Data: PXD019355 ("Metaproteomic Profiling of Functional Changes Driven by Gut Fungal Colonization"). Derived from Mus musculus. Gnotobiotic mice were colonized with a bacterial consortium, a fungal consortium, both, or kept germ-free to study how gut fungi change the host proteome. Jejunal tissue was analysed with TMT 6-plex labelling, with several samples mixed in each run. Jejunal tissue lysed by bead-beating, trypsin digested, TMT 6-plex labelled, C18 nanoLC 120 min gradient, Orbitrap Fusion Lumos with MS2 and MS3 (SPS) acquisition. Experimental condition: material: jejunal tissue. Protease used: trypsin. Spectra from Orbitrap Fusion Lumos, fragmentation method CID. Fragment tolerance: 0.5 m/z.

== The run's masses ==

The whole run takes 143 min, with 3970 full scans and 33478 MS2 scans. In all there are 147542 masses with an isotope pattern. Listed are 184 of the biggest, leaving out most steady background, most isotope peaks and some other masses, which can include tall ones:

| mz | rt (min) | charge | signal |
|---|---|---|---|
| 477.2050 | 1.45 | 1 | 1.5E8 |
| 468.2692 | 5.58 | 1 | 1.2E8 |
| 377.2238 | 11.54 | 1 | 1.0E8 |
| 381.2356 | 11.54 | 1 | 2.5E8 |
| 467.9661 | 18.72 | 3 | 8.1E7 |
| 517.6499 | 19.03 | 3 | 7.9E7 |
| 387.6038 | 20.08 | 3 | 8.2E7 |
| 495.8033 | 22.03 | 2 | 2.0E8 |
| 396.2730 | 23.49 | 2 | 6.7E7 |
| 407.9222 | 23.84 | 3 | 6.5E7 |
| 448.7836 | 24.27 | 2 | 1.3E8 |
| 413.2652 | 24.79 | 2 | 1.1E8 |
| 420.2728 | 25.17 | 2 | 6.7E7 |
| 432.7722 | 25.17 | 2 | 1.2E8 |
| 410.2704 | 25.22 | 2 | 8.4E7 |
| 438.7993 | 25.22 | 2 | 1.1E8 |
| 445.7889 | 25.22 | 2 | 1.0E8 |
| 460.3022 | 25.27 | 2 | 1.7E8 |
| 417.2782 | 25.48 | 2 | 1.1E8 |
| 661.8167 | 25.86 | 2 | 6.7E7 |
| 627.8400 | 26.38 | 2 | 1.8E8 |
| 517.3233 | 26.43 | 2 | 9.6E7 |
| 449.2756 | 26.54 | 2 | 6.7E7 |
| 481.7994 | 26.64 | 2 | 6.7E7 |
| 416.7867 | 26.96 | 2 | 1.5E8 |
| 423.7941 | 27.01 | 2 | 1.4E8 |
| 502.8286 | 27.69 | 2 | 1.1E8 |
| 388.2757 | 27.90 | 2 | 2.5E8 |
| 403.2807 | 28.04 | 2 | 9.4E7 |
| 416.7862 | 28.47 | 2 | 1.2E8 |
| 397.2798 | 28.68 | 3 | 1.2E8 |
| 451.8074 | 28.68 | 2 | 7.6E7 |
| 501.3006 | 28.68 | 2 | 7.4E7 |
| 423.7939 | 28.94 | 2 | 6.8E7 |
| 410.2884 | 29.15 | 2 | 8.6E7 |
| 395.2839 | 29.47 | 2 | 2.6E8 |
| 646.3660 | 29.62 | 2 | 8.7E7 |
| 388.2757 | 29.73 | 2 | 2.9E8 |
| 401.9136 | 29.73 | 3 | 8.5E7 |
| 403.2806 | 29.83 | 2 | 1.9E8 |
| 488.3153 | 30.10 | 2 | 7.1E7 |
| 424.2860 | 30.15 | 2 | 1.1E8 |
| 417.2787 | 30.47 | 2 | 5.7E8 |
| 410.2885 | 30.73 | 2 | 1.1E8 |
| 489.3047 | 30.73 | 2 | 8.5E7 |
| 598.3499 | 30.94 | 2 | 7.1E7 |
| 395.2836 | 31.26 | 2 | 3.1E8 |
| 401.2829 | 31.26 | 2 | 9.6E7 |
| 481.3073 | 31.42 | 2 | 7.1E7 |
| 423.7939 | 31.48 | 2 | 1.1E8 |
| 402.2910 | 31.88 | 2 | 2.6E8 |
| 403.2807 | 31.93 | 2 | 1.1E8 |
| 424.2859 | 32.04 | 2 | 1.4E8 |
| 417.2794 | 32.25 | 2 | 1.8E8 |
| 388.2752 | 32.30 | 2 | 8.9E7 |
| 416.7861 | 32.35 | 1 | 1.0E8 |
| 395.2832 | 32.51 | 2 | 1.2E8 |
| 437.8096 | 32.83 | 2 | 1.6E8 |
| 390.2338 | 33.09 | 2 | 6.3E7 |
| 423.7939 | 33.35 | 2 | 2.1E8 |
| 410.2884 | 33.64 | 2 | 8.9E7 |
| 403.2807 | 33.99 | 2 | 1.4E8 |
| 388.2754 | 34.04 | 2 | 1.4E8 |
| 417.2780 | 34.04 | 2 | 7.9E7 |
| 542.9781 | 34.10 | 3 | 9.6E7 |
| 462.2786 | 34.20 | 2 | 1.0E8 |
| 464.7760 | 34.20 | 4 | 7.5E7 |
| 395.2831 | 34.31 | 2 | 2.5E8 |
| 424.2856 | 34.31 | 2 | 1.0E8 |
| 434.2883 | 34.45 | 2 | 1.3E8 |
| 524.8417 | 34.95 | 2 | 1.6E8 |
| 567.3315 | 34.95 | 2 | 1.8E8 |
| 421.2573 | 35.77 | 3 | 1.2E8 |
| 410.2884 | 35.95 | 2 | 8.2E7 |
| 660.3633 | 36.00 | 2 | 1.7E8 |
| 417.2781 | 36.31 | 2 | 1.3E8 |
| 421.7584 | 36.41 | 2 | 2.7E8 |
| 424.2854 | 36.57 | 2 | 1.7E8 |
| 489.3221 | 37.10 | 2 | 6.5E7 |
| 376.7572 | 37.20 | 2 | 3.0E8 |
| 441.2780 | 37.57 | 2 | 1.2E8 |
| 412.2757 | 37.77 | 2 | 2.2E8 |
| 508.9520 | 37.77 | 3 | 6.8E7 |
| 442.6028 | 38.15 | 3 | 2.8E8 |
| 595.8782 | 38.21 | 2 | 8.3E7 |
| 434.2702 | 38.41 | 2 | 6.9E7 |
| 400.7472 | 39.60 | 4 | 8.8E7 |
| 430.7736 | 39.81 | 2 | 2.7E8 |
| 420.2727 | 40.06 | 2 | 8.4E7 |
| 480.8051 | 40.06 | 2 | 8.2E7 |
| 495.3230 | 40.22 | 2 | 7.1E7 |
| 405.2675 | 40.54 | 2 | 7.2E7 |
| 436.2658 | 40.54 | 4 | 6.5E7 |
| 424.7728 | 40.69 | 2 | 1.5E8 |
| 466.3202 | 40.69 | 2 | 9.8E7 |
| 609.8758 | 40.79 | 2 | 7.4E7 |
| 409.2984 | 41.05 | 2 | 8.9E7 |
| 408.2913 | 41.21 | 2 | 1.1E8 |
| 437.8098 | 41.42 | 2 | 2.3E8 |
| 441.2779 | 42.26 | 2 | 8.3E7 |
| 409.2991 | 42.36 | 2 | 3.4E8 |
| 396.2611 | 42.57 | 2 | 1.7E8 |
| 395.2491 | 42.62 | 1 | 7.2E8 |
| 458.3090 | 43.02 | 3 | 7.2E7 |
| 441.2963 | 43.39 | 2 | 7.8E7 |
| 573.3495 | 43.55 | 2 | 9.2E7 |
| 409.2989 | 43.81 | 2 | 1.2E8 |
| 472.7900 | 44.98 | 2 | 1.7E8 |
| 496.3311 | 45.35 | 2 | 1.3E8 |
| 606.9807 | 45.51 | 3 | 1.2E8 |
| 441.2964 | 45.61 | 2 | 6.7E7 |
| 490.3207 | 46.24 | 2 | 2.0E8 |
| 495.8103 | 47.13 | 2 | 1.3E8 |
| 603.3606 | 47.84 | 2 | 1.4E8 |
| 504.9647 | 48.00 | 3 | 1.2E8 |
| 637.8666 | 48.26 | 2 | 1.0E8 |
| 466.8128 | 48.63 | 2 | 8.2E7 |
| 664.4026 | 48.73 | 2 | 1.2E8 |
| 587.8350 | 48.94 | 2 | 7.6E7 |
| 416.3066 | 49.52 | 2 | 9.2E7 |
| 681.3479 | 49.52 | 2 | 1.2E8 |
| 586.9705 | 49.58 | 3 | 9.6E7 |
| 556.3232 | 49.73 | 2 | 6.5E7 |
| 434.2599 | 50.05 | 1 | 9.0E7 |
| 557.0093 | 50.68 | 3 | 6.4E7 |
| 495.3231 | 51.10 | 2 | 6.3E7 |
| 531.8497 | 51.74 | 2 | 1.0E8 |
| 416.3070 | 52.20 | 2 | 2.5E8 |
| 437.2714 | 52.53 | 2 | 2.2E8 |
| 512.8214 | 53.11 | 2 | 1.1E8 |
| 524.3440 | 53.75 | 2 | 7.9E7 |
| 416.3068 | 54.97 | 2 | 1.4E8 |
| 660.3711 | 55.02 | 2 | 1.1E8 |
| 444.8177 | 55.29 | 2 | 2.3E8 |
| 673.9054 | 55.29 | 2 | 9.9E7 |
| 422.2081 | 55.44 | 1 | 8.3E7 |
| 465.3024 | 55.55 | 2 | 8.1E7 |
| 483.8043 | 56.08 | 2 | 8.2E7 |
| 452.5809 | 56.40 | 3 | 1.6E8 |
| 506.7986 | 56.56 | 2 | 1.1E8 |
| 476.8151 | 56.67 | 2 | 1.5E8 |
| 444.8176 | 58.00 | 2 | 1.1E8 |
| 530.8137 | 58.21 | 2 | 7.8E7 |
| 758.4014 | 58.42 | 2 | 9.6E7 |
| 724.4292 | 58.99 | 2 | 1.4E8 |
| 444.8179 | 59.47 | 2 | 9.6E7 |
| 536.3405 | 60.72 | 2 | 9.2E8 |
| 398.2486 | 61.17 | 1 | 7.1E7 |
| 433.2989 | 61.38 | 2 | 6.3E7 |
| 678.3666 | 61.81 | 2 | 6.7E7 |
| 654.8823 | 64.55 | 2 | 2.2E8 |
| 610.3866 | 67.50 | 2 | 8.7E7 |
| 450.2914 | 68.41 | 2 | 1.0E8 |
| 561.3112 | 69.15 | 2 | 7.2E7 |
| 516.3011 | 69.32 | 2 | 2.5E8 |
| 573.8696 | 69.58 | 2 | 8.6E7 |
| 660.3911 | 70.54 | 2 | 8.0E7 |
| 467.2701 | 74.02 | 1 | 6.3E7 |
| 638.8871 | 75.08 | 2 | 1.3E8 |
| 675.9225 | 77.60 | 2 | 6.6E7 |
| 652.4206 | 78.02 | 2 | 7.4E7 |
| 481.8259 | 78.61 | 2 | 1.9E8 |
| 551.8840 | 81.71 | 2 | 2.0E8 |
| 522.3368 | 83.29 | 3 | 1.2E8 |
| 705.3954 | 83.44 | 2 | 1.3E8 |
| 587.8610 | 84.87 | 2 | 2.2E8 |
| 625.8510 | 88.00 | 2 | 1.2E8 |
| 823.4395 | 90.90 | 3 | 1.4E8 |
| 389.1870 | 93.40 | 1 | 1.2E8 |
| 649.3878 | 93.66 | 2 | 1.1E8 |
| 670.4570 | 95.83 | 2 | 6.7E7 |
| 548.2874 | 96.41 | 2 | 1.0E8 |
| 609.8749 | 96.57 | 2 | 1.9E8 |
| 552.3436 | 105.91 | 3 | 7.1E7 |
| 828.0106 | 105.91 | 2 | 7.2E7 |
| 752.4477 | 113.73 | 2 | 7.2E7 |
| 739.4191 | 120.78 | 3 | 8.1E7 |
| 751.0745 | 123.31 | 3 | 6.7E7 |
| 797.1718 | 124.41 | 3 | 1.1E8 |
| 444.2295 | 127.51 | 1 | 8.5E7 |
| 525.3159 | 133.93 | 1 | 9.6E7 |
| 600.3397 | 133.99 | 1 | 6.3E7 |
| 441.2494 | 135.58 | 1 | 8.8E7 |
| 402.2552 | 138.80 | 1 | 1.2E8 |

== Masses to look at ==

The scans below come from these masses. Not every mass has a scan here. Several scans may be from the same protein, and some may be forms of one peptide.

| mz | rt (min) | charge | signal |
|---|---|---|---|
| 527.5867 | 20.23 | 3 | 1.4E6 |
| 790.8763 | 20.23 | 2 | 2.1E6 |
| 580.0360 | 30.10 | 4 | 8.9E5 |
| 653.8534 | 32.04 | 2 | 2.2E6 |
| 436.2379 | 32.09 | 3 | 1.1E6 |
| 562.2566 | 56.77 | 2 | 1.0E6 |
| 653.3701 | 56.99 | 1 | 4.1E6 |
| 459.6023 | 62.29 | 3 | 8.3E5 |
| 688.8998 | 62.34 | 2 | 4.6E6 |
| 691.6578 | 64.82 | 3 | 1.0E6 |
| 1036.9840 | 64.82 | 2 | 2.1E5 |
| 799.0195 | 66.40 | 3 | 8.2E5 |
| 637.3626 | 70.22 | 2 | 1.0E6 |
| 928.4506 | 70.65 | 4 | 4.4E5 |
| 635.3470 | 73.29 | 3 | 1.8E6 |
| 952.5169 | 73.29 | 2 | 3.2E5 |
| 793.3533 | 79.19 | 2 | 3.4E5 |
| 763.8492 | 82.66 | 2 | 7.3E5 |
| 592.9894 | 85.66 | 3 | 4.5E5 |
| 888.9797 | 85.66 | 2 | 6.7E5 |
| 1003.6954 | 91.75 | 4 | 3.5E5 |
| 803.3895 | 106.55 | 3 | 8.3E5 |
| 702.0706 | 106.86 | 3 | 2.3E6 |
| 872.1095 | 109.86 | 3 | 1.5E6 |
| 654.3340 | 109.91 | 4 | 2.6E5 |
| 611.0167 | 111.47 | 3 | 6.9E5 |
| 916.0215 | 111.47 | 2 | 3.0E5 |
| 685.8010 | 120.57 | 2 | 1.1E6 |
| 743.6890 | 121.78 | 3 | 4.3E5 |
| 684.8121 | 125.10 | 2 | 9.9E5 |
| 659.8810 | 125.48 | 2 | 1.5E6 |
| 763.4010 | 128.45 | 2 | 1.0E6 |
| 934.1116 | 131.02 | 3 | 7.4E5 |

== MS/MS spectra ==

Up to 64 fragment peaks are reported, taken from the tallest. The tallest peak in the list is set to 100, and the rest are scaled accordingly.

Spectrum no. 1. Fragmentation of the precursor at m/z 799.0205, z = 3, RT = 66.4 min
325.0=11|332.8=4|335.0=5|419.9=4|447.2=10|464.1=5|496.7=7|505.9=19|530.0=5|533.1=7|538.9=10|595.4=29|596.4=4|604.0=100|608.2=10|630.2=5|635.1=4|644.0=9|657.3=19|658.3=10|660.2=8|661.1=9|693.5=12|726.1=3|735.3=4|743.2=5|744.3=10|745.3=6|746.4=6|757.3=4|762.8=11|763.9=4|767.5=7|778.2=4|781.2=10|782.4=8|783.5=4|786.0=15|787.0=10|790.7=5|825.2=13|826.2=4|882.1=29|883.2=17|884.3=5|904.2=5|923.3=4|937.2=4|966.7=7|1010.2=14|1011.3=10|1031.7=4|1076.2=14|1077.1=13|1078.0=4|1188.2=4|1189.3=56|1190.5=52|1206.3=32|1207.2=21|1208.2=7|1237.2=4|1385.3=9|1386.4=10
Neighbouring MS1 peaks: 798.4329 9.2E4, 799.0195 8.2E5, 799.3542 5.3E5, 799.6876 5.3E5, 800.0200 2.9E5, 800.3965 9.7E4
Interpreted peaks: 335.0 [y2 +C(cam)R]; 464.1 [y3 +E]; 608.2 [y5 +GS]; 825.2 [y7 +GC(cam)]; 882.1 [y8 +G]; 1010.2 [y9 +Q]; 1206.3 [y11 +PV]; 604.0 [y11 2+]; 660.2 [y12 2+ +L]; 746.4 [y14 2+ +GD]; 447.2 [b2 +(tmt)-GC(cam)]; 657.3 [b4 +PL]; 744.3 [b5 +S]; 904.2 [b6 +C(cam)]; 1076.2 [b8 +GD]; 1189.3 [b9 +L]; 644.0 [b10 2+ +P]; 1385.3 [b11 +V]; 693.5 [b11 2+]; 757.3 [b12 2+ +Q]; 786.0 [b13 2+ +G]; 533.1 [y4-H2O]; 726.1 [b5-H2O]; 595.4 [b9 2+ or y11-NH3 2+]; 658.3 [b4 isotope]; 745.3 [b5 isotope]; 883.2 [y8 isotope]; 1011.3 [y9 isotope]; 1207.2 [y11 isotope]
Possible peptides:
  (tmt)-GC(cam)PLSC(cam)GDLPVQGGC(cam)GSEC(cam)R	99%

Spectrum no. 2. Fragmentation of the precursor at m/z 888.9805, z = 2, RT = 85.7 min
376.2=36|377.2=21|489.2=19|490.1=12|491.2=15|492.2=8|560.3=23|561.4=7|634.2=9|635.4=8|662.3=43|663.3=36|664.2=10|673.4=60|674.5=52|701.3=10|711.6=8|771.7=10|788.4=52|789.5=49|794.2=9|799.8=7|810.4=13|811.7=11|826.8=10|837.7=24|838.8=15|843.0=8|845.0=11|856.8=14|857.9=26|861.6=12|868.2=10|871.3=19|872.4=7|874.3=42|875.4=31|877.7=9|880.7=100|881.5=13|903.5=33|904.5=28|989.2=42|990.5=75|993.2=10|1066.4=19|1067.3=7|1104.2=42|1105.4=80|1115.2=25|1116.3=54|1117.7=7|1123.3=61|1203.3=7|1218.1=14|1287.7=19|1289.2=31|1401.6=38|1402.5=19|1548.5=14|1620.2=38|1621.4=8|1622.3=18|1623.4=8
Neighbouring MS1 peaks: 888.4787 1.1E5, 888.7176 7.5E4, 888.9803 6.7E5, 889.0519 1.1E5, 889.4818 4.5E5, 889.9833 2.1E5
Interpreted peaks: 376.2 [y1 +K(tmt)]; 489.2 [y2 +L]; 560.3 [y3 +A]; 673.4 [y4 +L]; 788.4 [y5 +D]; 903.5 [y6 +D]; 701.3 [y11 2+]; 491.2 [b2 +(tmt)-FN]; 662.3 [b4 +GN]; 874.3 [b6 +PD]; 989.2 [b7 +D]; 1401.6 [b11]; 634.2 [a4]; 561.4 [y3 isotope]; 1402.5 [b11 isotope]
Possible peptides:
  (tmt)-FNGNPDDDLALK(tmt)	99%

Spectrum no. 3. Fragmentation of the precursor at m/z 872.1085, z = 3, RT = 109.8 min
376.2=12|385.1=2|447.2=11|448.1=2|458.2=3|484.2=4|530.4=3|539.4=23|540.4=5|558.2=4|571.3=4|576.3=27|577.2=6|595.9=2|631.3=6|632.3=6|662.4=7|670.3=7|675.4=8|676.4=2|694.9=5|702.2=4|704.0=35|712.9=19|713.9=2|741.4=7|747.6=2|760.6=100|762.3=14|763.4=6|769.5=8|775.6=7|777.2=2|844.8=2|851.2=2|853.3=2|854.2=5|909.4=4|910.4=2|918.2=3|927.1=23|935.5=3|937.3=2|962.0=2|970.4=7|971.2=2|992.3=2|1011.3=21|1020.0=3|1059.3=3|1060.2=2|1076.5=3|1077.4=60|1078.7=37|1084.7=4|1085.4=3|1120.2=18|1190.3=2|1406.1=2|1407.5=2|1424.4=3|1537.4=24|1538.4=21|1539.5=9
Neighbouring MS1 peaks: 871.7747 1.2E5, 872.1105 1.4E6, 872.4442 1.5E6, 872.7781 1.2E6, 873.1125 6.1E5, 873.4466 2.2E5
Interpreted peaks: 376.2 [y1 +K(tmt)]; 447.2 [y2 +A]; 576.3 [y3 +E]; 675.4 [y4 +V]; 762.3 [y5 +S]; 909.4 [y6 +F]; 1077.4 [y8 +PA]; 539.4 [y8 2+]; 595.9 [y9 2+ +L]; 935.5 [b6]; 992.3 [b7 +G]; 1424.4 [b11]; 712.9 [b11 2+]; 1537.4 [b12 +L]; 769.5 [b12 2+]; 853.3 [b14 2+ +PA]; 927.1 [b15 2+ +F]; 970.4 [b16 2+ +S]; 1020.0 [b17 2+ +V]; 1120.2 [b19 2+ +EA]; 558.2 [y3-H2O]; 704.0 [b11-H2O 2+]; 760.6 [b12-H2O 2+]; 1011.3 [b17-H2O 2+ or b17-NH3 2+]; 448.1 [y2 isotope]; 577.2 [y3 isotope]; 676.4 [y4 isotope]; 763.4 [y5 isotope]; 910.4 [y6 isotope]; 1538.4 [b12 isotope]
Possible peptides:
  (tmt)-TMAELC(cam)GSDETLPAFSVEAK(tmt)	99%

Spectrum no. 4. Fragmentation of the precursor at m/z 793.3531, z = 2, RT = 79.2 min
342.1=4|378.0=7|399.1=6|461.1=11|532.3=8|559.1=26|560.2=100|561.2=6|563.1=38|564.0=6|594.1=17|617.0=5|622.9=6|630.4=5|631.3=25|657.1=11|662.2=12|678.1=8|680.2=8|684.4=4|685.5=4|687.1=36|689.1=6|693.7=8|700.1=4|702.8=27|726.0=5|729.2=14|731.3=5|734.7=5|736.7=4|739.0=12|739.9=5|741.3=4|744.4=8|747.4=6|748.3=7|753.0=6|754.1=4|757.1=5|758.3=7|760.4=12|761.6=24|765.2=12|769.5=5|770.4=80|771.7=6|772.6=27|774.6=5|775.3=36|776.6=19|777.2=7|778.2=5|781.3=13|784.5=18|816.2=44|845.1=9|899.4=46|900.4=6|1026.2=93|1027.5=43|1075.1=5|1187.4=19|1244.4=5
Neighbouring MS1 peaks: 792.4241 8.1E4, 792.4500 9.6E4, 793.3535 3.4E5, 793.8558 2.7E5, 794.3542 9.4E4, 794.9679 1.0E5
Interpreted peaks: 342.1 [y2 +C(cam)Y]; 399.1 [y3 +G]; 559.1 [y4 +C(cam)]; 687.1 [y5 +Q]; 816.2 [y6 +E]; 1026.2 [y8 +PI]; 461.1 [b2 +(tmt)-AC(cam)]; 560.2 [b3 +V]; 657.1 [b4 +P]; 770.4 [b5 +I]; 899.4 [b6 +E]; 1027.5 [b7 +Q]; 1187.4 [b8 +C(cam)]; 1244.4 [b9 +G]; 532.3 [a3]; 784.5 [precursor-H2O 2+]; 561.2 [b3 isotope]; 900.4 [b6 isotope]
Possible peptides:
  (tmt)-AC(cam)VPIEQC(cam)GC(cam)Y	99%

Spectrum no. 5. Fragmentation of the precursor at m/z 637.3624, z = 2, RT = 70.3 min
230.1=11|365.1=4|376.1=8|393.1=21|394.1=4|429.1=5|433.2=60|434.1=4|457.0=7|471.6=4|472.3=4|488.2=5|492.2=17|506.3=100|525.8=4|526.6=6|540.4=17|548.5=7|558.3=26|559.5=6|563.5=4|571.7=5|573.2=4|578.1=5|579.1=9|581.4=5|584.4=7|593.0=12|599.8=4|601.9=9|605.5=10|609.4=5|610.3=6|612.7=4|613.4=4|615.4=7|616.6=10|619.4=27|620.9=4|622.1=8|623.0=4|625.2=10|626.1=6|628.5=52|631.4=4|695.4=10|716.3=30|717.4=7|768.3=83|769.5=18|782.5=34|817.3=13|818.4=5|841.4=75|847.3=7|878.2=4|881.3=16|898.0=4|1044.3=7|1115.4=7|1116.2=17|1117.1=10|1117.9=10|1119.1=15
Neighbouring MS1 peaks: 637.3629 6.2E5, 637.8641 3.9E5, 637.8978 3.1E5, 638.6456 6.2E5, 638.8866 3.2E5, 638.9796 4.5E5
Interpreted peaks: 376.1 [y1 +K(tmt)]; 433.2 [y2 +G]; 695.4 [y4 +FD]; 782.5 [y5 +S]; 881.3 [y6 +V]; 393.1 [b1 +(tmt)-Y]; 492.2 [b2 +V]; 579.1 [b3 +S]; 841.4 [b5 +FD]; 365.1 [a1]; 628.5 [precursor-H2O 2+]; 394.1 [b1 isotope]; 434.1 [y2 isotope]
Possible peptides:
  (tmt)-YVSFDGK(tmt)	99%

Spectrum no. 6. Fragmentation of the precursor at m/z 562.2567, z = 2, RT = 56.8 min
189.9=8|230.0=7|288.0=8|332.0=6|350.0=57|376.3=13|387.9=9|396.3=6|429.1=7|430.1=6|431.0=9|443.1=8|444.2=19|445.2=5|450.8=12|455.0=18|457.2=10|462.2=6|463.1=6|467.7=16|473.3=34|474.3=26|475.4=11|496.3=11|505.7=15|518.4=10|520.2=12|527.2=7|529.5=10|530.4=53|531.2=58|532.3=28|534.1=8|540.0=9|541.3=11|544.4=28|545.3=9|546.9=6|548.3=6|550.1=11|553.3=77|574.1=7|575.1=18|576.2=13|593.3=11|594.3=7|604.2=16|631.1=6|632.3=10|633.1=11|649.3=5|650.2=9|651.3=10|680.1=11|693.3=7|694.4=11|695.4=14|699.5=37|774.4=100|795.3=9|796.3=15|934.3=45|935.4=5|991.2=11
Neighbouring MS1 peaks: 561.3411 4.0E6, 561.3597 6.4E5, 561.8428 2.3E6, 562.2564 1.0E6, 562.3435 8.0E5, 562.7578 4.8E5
Interpreted peaks: 189.9 [y2 +GN]; 350.0 [y3 +C(cam)]; 463.1 [y4 +L]; 520.2 [y5 +G]; 680.1 [y6 +C(cam)]; 444.2 [b2 +(tmt)-DV]; 604.2 [b3 +C(cam)]; 774.4 [b5 +GL]; 934.3 [b6 +C(cam)]; 332.0 [y3-H2O]; 553.3 [precursor-H2O 2+]; 935.4 [b6 isotope]
Possible peptides:
  (tmt)-DVC(cam)GLC(cam)GN	99%

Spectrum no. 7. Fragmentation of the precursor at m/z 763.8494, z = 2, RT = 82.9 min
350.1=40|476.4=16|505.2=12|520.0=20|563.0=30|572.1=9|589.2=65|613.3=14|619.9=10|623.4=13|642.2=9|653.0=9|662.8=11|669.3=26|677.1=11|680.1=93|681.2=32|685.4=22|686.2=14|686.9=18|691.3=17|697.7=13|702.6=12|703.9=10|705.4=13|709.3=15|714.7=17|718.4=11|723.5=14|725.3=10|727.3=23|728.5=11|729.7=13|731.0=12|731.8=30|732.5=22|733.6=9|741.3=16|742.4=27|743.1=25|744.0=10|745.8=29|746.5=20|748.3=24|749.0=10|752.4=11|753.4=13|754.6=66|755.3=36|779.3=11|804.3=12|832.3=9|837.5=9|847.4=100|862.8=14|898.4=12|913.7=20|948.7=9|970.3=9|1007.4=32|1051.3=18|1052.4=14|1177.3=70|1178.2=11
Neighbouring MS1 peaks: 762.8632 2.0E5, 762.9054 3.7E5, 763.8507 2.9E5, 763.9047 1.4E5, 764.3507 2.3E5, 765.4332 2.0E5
Interpreted peaks: 350.1 [y3 +C(cam)GN]; 680.1 [y6 +C(cam)GL]; 779.3 [y7 +V]; 505.2 [b2 +(tmt)-FQ]; 748.3 [b4 +DQ]; 847.4 [b5 +V]; 1007.4 [b6 +C(cam)]; 754.6 [precursor-H2O 2+]; 681.2 [y6 isotope]
Possible peptides:
  (tmt)-FQDQVC(cam)GLC(cam)GN	99%

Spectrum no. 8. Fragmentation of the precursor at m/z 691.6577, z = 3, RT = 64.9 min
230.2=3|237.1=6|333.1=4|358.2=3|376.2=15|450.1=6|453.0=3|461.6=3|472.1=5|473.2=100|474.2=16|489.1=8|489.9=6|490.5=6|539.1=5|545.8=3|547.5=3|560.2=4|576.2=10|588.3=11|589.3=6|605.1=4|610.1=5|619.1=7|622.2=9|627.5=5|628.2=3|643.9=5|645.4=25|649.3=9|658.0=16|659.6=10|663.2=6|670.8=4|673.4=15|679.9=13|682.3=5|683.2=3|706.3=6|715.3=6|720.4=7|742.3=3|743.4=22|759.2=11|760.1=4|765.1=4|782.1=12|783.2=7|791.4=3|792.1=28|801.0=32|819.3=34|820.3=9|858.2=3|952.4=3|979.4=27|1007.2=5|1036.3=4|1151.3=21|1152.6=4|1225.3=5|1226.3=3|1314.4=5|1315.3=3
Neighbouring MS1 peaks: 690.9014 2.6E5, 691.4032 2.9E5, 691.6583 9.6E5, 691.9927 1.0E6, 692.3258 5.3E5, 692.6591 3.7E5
Interpreted peaks: 376.2 [y1 +K(tmt)]; 473.2 [y2 +P]; 237.1 [y2 2+]; 588.3 [y3 +D]; 645.4 [y4 +G]; 759.2 [y5 +N]; 858.2 [y13 2+]; 489.1 [b2 +(tmt)-QM]; 649.3 [b3 +C(cam)]; 706.3 [b4 +G]; 819.3 [b5 +L]; 979.4 [b6 +C(cam)]; 1036.3 [b7 +G]; 1151.3 [b8 +D]; 576.2 [b8 2+]; 1314.4 [b9 +Y]; 658.0 [b9 2+]; 743.4 [b11 2+ +NG]; 801.0 [b12 2+ +D]; 472.1 [b2-NH3]; 474.2 [y2 isotope]; 760.1 [y5 isotope]; 820.3 [b5 isotope]; 1315.3 [b9 isotope]
Possible peptides:
  (tmt)-QMC(cam)GLC(cam)GDYNGDPK(tmt)	99%

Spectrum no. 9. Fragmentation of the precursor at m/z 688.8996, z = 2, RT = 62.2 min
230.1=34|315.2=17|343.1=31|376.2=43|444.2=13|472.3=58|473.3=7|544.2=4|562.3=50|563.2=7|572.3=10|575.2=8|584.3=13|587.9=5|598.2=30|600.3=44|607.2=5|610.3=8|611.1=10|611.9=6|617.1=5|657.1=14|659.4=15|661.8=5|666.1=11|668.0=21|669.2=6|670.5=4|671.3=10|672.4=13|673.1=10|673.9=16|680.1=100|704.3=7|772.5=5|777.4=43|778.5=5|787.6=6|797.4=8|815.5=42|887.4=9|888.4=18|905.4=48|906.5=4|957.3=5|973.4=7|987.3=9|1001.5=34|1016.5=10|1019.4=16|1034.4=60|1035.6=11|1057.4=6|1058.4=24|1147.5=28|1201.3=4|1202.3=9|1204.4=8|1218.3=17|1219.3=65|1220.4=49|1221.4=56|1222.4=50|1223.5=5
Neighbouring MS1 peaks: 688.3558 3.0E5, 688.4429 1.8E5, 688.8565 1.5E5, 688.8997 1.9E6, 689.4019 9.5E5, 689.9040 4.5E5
Interpreted peaks: 376.2 [y1 +K(tmt)]; 562.3 [y2 +W]; 777.4 [y4 +SQ]; 905.4 [y5 +Q]; 1034.4 [y6 +E]; 343.1 [b1 +(tmt)-L]; 472.3 [b2 +E]; 600.3 [b3 +Q]; 815.5 [b5 +SQ]; 1001.5 [b6 +W]; 544.2 [y2-H2O]; 672.4 [y3-H2O]; 887.4 [y5-H2O]; 888.4 [y5-NH3]; 1016.5 [y6-H2O]; 669.2 [b4-H2O]; 797.4 [b5-H2O]; 315.2 [a1]; 444.2 [a2]; 572.3 [a3]; 973.4 [a6]; 680.1 [precursor-H2O 2+]; 473.3 [b2 isotope]; 563.2 [y2 isotope]; 778.5 [y4 isotope]; 906.5 [y5 isotope]; 1035.6 [y6 isotope]
Possible peptides:
  (tmt)-LEQSQWK(tmt)	95%

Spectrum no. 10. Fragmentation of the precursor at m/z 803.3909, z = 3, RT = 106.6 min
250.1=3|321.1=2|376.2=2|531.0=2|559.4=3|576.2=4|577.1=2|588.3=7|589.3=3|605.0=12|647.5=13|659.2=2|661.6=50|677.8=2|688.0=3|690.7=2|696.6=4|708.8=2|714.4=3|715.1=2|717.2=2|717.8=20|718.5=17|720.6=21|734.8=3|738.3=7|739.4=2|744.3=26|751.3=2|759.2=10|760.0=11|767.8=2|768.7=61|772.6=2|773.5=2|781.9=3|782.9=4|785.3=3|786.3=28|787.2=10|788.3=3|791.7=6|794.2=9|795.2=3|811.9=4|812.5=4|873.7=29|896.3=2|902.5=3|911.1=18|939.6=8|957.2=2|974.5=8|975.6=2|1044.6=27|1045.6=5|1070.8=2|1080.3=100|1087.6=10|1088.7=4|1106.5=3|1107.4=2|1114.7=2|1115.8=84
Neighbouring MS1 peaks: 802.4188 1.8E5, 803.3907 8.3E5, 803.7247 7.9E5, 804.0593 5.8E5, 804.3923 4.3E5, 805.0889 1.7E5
Interpreted peaks: 250.1 [y2 +AC(cam)]; 321.1 [y3 +A]; 588.3 [y6 +GPL]; 786.3 [y8 +PT]; 1087.6 [y11 +LTS]; 576.2 [b7 2+]; 605.0 [b8 2+ +G]; 661.6 [b9 2+ +L]; 717.8 [b10 2+ +L]; 768.7 [b11 2+ +T]; 811.9 [b12 2+ +S]; 911.1 [b14 2+ +PT]; 939.6 [b15 2+ +G]; 1044.6 [b17 2+ +PL]; 1080.3 [b18 2+ +A]; 1115.8 [b19 2+ +A]; 559.4 [a3]; 589.3 [y6 isotope]; 787.2 [y8 isotope]; 1088.7 [y11 isotope]
Possible peptides:
  (tmt)-YHGEQFC(cam)GLLTSPTGPLAAC(cam)	99%

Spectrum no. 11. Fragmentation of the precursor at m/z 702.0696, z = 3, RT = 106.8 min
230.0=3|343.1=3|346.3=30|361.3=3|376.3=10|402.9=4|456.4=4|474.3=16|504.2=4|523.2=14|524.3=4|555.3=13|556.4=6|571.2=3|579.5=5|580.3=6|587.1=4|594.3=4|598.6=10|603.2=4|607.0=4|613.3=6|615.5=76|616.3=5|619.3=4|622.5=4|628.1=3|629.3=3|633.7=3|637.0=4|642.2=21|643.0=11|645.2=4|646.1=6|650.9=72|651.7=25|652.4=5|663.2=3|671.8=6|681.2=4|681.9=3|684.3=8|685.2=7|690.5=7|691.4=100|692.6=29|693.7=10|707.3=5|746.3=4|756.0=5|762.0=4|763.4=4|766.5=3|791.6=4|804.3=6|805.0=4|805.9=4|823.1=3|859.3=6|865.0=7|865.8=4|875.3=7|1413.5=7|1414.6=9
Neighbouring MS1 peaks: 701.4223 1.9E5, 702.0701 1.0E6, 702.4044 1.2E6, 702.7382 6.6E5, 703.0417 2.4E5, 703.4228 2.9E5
Interpreted peaks: 376.3 [y1 +K(tmt)]; 523.2 [y2 +F]; 691.4 [y4 +PA]; 346.3 [y4 2+]; 804.3 [y5 +L]; 875.3 [y6 +A]; 343.1 [b1 +(tmt)-L]; 456.4 [b2 +L]; 555.3 [b3 +V]; 859.3 [b6 +GSC(cam)]; 615.5 [b10 2+]; 650.9 [b11 2+ +A]; 707.3 [b12 2+ +L]; 756.0 [b13 2+ +P]; 791.6 [b14 2+ +A]; 865.0 [b15 2+ +F]; 642.2 [b11-H2O 2+ or b11-NH3 2+]; 524.3 [y2 isotope]; 556.4 [b3 isotope]; 692.6 [y4 isotope]
Possible peptides:
  (tmt)-LLVGSC(cam)GQNAALPAFK(tmt)	99%

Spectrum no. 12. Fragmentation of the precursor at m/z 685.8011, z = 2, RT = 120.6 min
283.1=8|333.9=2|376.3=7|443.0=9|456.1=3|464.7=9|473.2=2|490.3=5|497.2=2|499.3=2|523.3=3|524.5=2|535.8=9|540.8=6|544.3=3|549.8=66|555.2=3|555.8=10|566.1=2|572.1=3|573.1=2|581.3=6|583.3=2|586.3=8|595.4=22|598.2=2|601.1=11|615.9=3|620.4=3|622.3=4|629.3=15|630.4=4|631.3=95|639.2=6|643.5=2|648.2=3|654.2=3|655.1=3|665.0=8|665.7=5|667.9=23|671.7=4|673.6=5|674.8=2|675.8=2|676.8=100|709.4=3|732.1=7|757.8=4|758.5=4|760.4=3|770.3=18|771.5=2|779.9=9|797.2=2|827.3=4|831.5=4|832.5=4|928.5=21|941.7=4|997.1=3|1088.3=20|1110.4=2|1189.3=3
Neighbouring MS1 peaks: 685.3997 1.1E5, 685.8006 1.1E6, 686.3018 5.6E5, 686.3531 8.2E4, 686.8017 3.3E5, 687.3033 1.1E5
Interpreted peaks: 283.1 [y2 +TY]; 443.0 [y3 +C(cam)]; 601.1 [y5 +GT]; 732.1 [y6 +M]; 639.2 [b3 +(tmt)-FDF]; 770.3 [b4 +M]; 827.3 [b5 +G]; 928.5 [b6 +T]; 1088.3 [b7 +C(cam)]; 676.8 [precursor-H2O 2+]
Possible peptides:
  (tmt)-FDFMGTC(cam)TY	99%

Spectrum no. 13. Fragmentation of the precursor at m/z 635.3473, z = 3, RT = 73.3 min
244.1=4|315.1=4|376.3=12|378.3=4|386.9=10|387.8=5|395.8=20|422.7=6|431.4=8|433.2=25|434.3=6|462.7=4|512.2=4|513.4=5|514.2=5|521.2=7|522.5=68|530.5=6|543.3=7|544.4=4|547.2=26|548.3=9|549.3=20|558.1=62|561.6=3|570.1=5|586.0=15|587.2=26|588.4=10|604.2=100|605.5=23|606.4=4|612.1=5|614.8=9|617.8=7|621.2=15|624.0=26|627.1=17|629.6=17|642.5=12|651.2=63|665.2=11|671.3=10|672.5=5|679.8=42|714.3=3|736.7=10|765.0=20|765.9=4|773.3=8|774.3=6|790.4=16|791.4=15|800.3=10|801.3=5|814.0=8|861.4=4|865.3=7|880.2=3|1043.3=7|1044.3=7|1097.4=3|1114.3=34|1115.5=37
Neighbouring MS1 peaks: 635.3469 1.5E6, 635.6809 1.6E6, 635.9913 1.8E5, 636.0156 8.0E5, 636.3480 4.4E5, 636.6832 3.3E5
Interpreted peaks: 376.3 [y1 +K(tmt)]; 433.2 [y2 +G]; 547.2 [y3 +N]; 604.2 [y4 +G]; 790.4 [y5 +W]; 395.8 [y5 2+]; 861.4 [y6 +A]; 543.3 [b3 +(tmt)-TVL]; 671.3 [b4 +Q]; 800.3 [b5 +E]; 1043.3 [b7 +NE]; 522.5 [b7 2+]; 558.1 [b8 2+ +A]; 651.2 [b9 2+ +W]; 679.8 [b10 2+ +G]; 736.7 [b11 2+ +N]; 765.0 [b12 2+ +G]; 587.2 [y4-NH3]; 773.3 [y5-NH3]; 629.6 [precursor-H2O 3+]; 434.3 [y2 isotope]; 548.3 [y3 isotope]; 672.5 [b4 isotope]; 801.3 [b5 isotope]
Possible peptides:
  (tmt)-TVLQENEAWGNGK(tmt)	99%

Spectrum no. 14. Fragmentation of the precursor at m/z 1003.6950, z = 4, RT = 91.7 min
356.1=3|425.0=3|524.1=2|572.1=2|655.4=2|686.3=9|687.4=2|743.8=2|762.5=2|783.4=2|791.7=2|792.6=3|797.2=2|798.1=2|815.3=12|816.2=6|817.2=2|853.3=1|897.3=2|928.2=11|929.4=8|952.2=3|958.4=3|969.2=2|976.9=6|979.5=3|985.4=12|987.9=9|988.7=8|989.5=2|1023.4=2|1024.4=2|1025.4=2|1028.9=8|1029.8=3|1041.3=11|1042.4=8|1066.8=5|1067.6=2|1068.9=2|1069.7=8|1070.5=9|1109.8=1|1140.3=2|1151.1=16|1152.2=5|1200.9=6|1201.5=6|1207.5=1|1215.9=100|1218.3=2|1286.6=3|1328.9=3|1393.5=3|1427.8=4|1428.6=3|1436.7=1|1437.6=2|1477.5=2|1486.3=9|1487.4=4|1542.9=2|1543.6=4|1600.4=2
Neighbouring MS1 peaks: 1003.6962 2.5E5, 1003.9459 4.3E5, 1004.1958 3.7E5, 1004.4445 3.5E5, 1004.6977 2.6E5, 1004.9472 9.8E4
Interpreted peaks: 572.1 [y4]; 686.3 [y5 +N]; 815.3 [y6 +E]; 928.2 [y7 +I]; 1041.3 [y8 +L]; 791.7 [y13 2+]; 1068.9 [y17 2+]; 987.9 [b15 2+]; 1069.7 [b16 2+ +Y]; 1151.1 [b17 2+ +Y]; 1215.9 [b18 2+ +E]; 1486.3 [b23 2+]; 1542.9 [b24 2+ +L]; 798.1 [y6-NH3]; 1024.4 [y8-NH3]; 687.4 [y5 isotope]; 816.2 [y6 isotope]; 1025.4 [y8-NH3 isotope]; 1042.4 [y8 isotope]
Possible peptides:
  (tmt)-AC(cam)VPIEQC(cam)GC(cam)YHNGVYYEPEESVLIENC(cam)QQH	99%

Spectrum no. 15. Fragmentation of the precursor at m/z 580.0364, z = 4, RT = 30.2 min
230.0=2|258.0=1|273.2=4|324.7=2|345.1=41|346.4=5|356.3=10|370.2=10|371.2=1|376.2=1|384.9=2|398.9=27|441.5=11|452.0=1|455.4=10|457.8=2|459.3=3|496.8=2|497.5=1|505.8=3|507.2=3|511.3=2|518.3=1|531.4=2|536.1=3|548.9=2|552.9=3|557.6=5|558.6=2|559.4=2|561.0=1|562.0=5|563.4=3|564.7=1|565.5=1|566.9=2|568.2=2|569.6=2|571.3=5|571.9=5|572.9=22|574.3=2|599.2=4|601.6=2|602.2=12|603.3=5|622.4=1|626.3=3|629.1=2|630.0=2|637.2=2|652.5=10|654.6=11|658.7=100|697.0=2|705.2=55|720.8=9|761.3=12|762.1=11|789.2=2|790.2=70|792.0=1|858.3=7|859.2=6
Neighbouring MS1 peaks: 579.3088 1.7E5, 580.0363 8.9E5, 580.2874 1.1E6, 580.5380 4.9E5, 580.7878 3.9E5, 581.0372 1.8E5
Interpreted peaks: 654.6 [y8 2+]; 705.2 [y9 2+ +T]; 761.3 [y10 2+ +I]; 790.2 [y11 2+ +G]; 572.9 [y12 3+ +H]; 658.7 [y14 3+ +PC(cam)]; 345.1 [b1 +(tmt)-D]; 602.2 [b3 +PC(cam)]; 370.2 [b4 2+ +H]; 398.9 [b5 2+ +G]; 455.4 [b6 2+ +I]; 505.8 [b7 2+ +T]; 652.5 [y14-H2O 3+]; 603.3 [b3 isotope]
Possible peptides:
  (tmt)-DPC(cam)HGITC(cam)RPQETC(cam)K(tmt)	99%

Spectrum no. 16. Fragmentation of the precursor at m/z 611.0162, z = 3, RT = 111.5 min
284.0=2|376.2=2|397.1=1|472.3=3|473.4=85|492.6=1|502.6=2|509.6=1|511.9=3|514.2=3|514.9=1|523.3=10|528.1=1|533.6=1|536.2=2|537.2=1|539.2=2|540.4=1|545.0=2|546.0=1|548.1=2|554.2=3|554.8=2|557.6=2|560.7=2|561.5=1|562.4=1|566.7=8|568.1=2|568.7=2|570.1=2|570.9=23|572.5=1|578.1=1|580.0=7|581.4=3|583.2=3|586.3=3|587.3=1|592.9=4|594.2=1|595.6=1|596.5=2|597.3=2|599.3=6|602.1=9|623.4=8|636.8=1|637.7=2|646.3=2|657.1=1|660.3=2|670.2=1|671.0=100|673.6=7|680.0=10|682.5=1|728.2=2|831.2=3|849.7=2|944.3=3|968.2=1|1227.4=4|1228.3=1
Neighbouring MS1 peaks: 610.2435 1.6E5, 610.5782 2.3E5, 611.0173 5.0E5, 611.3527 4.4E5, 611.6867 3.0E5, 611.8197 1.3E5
Interpreted peaks: 376.2 [y1 +K(tmt)]; 473.4 [y2 +P]; 586.3 [y3 +L]; 831.2 [b5]; 944.3 [b6 +L]; 523.3 [b7 2+ +T]; 580.0 [b8 2+ +L]; 623.4 [b9 2+ +S]; 680.0 [b10 2+ +L]; 570.9 [b8-H2O 2+]; 671.0 [b10-H2O 2+]; 587.3 [y3 isotope]
Possible peptides:
  (tmt)-DWDGQLTLSLPK(tmt)	99%

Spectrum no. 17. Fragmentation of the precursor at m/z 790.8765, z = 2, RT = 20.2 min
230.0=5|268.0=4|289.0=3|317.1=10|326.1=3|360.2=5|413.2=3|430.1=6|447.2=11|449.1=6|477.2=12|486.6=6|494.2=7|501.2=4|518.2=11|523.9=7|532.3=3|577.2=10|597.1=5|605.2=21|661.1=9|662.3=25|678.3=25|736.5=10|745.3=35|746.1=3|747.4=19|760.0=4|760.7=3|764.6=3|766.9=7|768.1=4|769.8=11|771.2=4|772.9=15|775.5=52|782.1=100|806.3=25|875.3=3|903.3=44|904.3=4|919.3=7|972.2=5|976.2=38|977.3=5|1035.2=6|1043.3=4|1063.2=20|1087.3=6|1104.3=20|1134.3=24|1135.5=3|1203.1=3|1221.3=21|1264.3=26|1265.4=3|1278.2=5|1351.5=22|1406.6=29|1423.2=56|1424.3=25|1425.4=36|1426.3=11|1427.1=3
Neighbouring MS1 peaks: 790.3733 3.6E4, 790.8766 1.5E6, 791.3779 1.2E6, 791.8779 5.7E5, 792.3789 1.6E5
Interpreted peaks: 360.2 [y3 +GQR]; 447.2 [y4 +S]; 518.2 [y5 +A]; 678.3 [y6 +C(cam)]; 806.3 [y7 +Q]; 919.3 [y8 +I]; 976.2 [y9 +G]; 1104.3 [y10 +Q]; 1264.3 [y11 +C(cam)]; 317.1 [b1 +(tmt)-S]; 477.2 [b2 +C(cam)]; 605.2 [b3 +Q]; 662.3 [b4 +G]; 775.5 [b5 +I]; 903.3 [b6 +Q]; 1063.2 [b7 +C(cam)]; 1134.3 [b8 +A]; 1221.3 [b9 +S]; 1406.6 [b11 +GQ]; 430.1 [y4-NH3]; 501.2 [y5-NH3]; 661.1 [y6-NH3]; 289.0 [a1]; 449.1 [a2]; 577.2 [a3]; 747.4 [a5]; 782.1 [precursor-H2O 2+]; 904.3 [b6 isotope]; 977.3 [y9 isotope]; 1265.4 [y11 isotope]
Possible peptides:
  (tmt)-SC(cam)QGIQC(cam)ASGQR	99%

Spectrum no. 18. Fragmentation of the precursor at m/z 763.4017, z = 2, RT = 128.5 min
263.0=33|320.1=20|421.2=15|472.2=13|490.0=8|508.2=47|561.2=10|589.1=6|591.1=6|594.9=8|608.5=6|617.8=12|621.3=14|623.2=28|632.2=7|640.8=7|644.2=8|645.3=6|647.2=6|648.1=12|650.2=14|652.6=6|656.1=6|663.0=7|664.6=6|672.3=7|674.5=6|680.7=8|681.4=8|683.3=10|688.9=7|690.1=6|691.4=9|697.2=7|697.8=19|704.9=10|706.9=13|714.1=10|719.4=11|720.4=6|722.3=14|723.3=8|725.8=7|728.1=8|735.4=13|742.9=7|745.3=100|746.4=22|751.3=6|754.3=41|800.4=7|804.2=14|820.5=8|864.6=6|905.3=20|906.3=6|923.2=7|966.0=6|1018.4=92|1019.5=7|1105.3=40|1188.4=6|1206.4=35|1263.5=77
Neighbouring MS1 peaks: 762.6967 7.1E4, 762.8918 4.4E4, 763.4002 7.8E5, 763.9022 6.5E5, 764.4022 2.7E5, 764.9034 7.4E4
Interpreted peaks: 263.0 [y2 +PF]; 320.1 [y3 +G]; 421.2 [y4 +T]; 508.2 [y5 +S]; 621.3 [y6 +L]; 722.3 [y7 +T]; 691.4 [b4]; 804.2 [b5 +L]; 905.3 [b6 +T]; 1018.4 [b7 +L]; 1105.3 [b8 +S]; 1206.4 [b9 +T]; 1263.5 [b10 +G]; 490.0 [y5-H2O]; 1188.4 [b9-H2O]; 754.3 [precursor-H2O 2+]; 723.3 [y7 isotope]; 906.3 [b6 isotope]; 1019.5 [b7 isotope]
Possible peptides:
  (tmt)-LC(cam)GMLTLSTGPF	99%

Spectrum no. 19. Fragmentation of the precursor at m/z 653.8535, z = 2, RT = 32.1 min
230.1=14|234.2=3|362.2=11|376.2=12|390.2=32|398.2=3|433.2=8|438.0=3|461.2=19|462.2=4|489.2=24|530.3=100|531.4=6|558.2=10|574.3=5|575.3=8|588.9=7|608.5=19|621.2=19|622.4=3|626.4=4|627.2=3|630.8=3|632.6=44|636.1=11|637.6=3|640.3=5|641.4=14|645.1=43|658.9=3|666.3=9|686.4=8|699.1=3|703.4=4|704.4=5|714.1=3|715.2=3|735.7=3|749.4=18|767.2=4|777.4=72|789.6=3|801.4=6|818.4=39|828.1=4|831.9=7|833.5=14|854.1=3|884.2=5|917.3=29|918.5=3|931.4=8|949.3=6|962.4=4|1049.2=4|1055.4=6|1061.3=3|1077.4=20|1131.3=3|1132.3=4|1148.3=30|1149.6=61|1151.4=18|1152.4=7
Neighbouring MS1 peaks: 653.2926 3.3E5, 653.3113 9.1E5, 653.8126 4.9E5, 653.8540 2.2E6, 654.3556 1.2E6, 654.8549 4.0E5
Interpreted peaks: 376.2 [y1 +K(tmt)]; 433.2 [y2 +G]; 530.3 [y3 +P]; 818.4 [y5 +C(cam)Q]; 917.3 [y6 +V]; 390.2 [b1 +(tmt)-C(cam)]; 489.2 [b2 +V]; 777.4 [b4 +C(cam)Q]; 931.4 [b6 +PG]; 641.4 [y4-NH3]; 801.4 [y5-NH3]; 362.2 [a1]; 461.2 [a2]; 621.2 [a3]; 749.4 [a4]; 645.1 [precursor-H2O 2+]; 531.4 [y3 isotope]; 918.5 [y6 isotope]
Possible peptides:
  (tmt)-C(cam)VC(cam)QPGK(tmt)	95%

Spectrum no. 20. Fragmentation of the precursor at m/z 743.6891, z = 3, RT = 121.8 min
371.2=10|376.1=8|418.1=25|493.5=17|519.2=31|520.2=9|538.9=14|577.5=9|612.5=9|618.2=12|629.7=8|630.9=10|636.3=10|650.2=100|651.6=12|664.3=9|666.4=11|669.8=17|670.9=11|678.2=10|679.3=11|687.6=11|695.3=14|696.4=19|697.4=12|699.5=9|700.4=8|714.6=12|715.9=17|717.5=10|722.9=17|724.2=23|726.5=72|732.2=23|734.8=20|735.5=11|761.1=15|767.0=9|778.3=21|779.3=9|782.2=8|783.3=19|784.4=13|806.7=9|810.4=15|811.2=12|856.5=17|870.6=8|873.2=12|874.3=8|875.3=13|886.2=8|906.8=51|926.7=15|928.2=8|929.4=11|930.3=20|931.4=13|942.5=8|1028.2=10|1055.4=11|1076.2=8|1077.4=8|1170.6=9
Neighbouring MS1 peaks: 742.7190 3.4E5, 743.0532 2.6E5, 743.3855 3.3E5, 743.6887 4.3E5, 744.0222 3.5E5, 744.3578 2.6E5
Interpreted peaks: 418.1 [y4]; 519.2 [y5 +T]; 618.2 [y6 +V]; 778.3 [y7 +C(cam)]; 577.5 [y10 2+ +FDL]; 612.5 [b8 2+]; 669.8 [b9 2+ +D]; 726.5 [b10 2+ +L]; 906.8 [b13 2+ +C(cam)VT]; 1028.2 [b16 2+ +GGE]; 520.2 [y5 isotope]; 779.3 [y7 isotope]
Possible peptides:
  (tmt)-PFLDDC(cam)VFDLC(cam)VTGGER	90%

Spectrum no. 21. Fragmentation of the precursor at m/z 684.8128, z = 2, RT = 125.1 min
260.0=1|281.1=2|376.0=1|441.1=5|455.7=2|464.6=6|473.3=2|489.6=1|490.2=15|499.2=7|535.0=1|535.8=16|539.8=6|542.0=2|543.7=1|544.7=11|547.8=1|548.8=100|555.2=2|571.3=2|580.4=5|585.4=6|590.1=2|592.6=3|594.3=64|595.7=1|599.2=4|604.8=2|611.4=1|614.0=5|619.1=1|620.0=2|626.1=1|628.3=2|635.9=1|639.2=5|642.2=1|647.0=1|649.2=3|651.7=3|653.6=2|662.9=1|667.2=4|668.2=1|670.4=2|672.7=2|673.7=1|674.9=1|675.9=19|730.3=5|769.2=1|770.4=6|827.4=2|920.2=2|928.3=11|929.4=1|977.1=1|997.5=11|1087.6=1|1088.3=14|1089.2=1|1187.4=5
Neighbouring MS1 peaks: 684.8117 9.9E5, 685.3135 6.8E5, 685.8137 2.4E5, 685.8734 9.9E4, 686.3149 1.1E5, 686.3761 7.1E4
Interpreted peaks: 281.1 [y2 +VY]; 441.1 [y3 +C(cam)]; 599.2 [y5 +GT]; 730.3 [y6 +M]; 639.2 [b3 +(tmt)-FDF]; 770.4 [b4 +M]; 827.4 [b5 +G]; 928.3 [b6 +T]; 1088.3 [b7 +C(cam)]; 1187.4 [b8 +V]; 675.9 [precursor-H2O 2+]; 929.4 [b6 isotope]; 1089.2 [b7 isotope]
Possible peptides:
  (tmt)-FDFMGTC(cam)VY	99%

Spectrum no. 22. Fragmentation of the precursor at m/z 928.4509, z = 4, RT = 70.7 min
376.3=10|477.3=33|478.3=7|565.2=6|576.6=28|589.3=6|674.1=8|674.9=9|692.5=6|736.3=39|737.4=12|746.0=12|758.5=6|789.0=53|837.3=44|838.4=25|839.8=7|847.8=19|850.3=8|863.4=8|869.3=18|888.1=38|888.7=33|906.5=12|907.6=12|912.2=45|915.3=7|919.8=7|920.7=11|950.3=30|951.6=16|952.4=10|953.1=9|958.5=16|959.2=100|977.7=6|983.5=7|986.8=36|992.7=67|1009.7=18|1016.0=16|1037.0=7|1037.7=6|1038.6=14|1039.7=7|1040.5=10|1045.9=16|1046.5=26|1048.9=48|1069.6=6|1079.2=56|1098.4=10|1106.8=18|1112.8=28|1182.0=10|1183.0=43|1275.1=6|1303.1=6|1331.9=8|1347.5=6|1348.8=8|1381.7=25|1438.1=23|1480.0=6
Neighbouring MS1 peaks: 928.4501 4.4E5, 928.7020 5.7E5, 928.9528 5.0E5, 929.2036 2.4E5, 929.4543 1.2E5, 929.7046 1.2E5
Interpreted peaks: 376.3 [y1 +K(tmt)]; 477.3 [y2 +T]; 576.6 [y3 +V]; 736.3 [y4 +C(cam)]; 950.3 [y6 +LT]; 1106.8 [y8 +GV]; 1009.7 [y17 2+]; 920.7 [y21 3+]; 847.8 [b10 2+]; 746.0 [b15 3+]; 1183.0 [b16 2+ +E]; 789.0 [b16 3+]; 850.3 [b18 3+ +PS]; 1331.9 [b20 2+ +GG]; 888.1 [b20 3+]; 992.7 [b23 3+ +VLT]; 1045.9 [b24 3+ +C(cam)]; 1079.2 [b25 3+ +V]; 1112.8 [b26 3+ +T]; 837.3 [y5 or b5]; 959.2 [y22 3+ or b22 3+]; 1438.1 [y22 2+ or b22 2+]; 478.3 [y2 isotope]; 737.4 [y4 isotope]
Possible peptides:
  (tmt)-GMMC(cam)QDHSC(cam)K(tmt)PGQVC(cam)EPSGGVLTC(cam)VTK(tmt)	99%

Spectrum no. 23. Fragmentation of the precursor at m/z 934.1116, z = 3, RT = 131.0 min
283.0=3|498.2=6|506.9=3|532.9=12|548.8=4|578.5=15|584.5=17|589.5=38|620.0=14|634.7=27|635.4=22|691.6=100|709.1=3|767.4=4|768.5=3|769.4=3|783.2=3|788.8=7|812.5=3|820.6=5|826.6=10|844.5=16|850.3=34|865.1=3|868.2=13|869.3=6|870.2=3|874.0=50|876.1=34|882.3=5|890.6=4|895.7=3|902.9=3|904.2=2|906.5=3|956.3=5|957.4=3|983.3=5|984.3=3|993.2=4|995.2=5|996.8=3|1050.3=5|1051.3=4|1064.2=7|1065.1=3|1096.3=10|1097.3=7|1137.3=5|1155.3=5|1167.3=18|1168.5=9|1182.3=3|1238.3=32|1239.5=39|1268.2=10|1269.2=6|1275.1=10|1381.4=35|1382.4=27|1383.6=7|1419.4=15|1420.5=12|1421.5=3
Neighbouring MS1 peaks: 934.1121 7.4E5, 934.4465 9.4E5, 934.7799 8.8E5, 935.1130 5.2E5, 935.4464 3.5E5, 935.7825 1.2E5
Interpreted peaks: 783.2 [y7]; 993.2 [y9 +PL]; 1050.3 [y10 +G]; 1419.4 [y14]; 882.3 [b5]; 995.2 [b6 +L]; 1155.3 [b7 +C(cam)]; 1268.2 [b8 +L]; 634.7 [b8 2+]; 1381.4 [b9 +L]; 876.1 [b13 2+]; 904.2 [b14 2+ +G]; 1182.3 [b19 2+]; 1239.5 [b20 2+ +L]; 1275.1 [b21 2+ +A]; 1269.2 [b8 isotope]; 1382.4 [b9 isotope]; 1420.5 [y14 isotope]
Possible peptides:
  (tmt)-DC(cam)VYDLC(cam)LLPGQSGPLC(cam)DALAAY	90%

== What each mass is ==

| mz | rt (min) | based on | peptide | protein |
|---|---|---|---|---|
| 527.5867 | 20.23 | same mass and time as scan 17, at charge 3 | (tmt)-SC(cam)QGIQC(cam)ASGQR | Fcgbp |
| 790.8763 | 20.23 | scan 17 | (tmt)-SC(cam)QGIQC(cam)ASGQR | Fcgbp |
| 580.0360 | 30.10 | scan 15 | (tmt)-DPC(cam)HGITC(cam)RPQETC(cam)K(tmt) | Fcgbp |
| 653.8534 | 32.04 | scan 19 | (tmt)-C(cam)VC(cam)QPGK(tmt) | Fcgbp |
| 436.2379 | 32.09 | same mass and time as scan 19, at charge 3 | (tmt)-C(cam)VC(cam)QPGK(tmt) | Fcgbp |
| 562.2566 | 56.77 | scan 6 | (tmt)-DVC(cam)GLC(cam)GN | Fcgbp |
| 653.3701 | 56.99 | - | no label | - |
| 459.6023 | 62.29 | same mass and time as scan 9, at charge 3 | (tmt)-LEQSQWK(tmt) | Fcgbp |
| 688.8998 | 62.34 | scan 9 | (tmt)-LEQSQWK(tmt) | Fcgbp |
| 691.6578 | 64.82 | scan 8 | (tmt)-QMC(cam)GLC(cam)GDYNGDPK(tmt) | Fcgbp |
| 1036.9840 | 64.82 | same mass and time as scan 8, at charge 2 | (tmt)-QMC(cam)GLC(cam)GDYNGDPK(tmt) | Fcgbp |
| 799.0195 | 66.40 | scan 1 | (tmt)-GC(cam)PLSC(cam)GDLPVQGGC(cam)GSEC(cam)R | Fcgbp |
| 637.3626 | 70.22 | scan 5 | (tmt)-YVSFDGK(tmt) | Fcgbp |
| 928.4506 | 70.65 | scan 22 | (tmt)-GMMC(cam)QDHSC(cam)K(tmt)PGQVC(cam)EPSGGVLTC(cam)VTK(tmt) | Fcgbp |
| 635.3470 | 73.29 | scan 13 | (tmt)-TVLQENEAWGNGK(tmt) | Fcgbp |
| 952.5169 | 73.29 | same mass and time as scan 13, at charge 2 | (tmt)-TVLQENEAWGNGK(tmt) | Fcgbp |
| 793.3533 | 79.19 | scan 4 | (tmt)-AC(cam)VPIEQC(cam)GC(cam)Y | Fcgbp |
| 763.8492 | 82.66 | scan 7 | (tmt)-FQDQVC(cam)GLC(cam)GN | Fcgbp |
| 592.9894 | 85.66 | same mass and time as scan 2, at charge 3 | (tmt)-FNGNPDDDLALK(tmt) | Fcgbp |
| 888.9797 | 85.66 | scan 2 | (tmt)-FNGNPDDDLALK(tmt) | Fcgbp |
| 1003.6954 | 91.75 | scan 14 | (tmt)-AC(cam)VPIEQC(cam)GC(cam)YHNGVYYEPEESVLIENC(cam)QQH | Fcgbp |
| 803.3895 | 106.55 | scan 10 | (tmt)-YHGEQFC(cam)GLLTSPTGPLAAC(cam) | Fcgbp |
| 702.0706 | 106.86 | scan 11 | (tmt)-LLVGSC(cam)GQNAALPAFK(tmt) | Fcgbp |
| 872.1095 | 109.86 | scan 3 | (tmt)-TMAELC(cam)GSDETLPAFSVEAK(tmt) | Fcgbp |
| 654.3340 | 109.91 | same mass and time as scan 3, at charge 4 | (tmt)-TMAELC(cam)GSDETLPAFSVEAK(tmt) | Fcgbp |
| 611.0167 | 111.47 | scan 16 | (tmt)-DWDGQLTLSLPK(tmt) | Fcgbp |
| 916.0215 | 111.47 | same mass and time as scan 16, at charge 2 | (tmt)-DWDGQLTLSLPK(tmt) | Fcgbp |
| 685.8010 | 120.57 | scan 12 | (tmt)-FDFMGTC(cam)TY | Fcgbp |
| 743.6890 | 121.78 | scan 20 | (tmt)-PFLDDC(cam)VFDLC(cam)VTGGER | Fcgbp |
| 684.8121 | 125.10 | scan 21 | (tmt)-FDFMGTC(cam)VY | Fcgbp |
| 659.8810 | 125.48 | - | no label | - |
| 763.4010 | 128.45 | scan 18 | (tmt)-LC(cam)GMLTLSTGPF | Fcgbp |
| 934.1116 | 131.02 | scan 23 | (tmt)-DC(cam)VYDLC(cam)LLPGQSGPLC(cam)DALAAY | Fcgbp |

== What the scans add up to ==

- Scans 1, 2, 3, 4, 5, 6, 7, 8, 9, 10, 11, 12, 13, 14, 15, 16, 17, 18, 19, 20, 21, 22 and 23: 23 peptides of Mucin-2 (Fcgbp, E9Q9C6). These scans cover residues 27-38, 81-100, 174-185, 187-197, 257-268, 279-295, 456-462, 464-488, 582-601, 674-696, 732-751, 852-860, 876-888, 906-912, 969-982, 1035-1054 and 1158-1237 of its 2583 residues.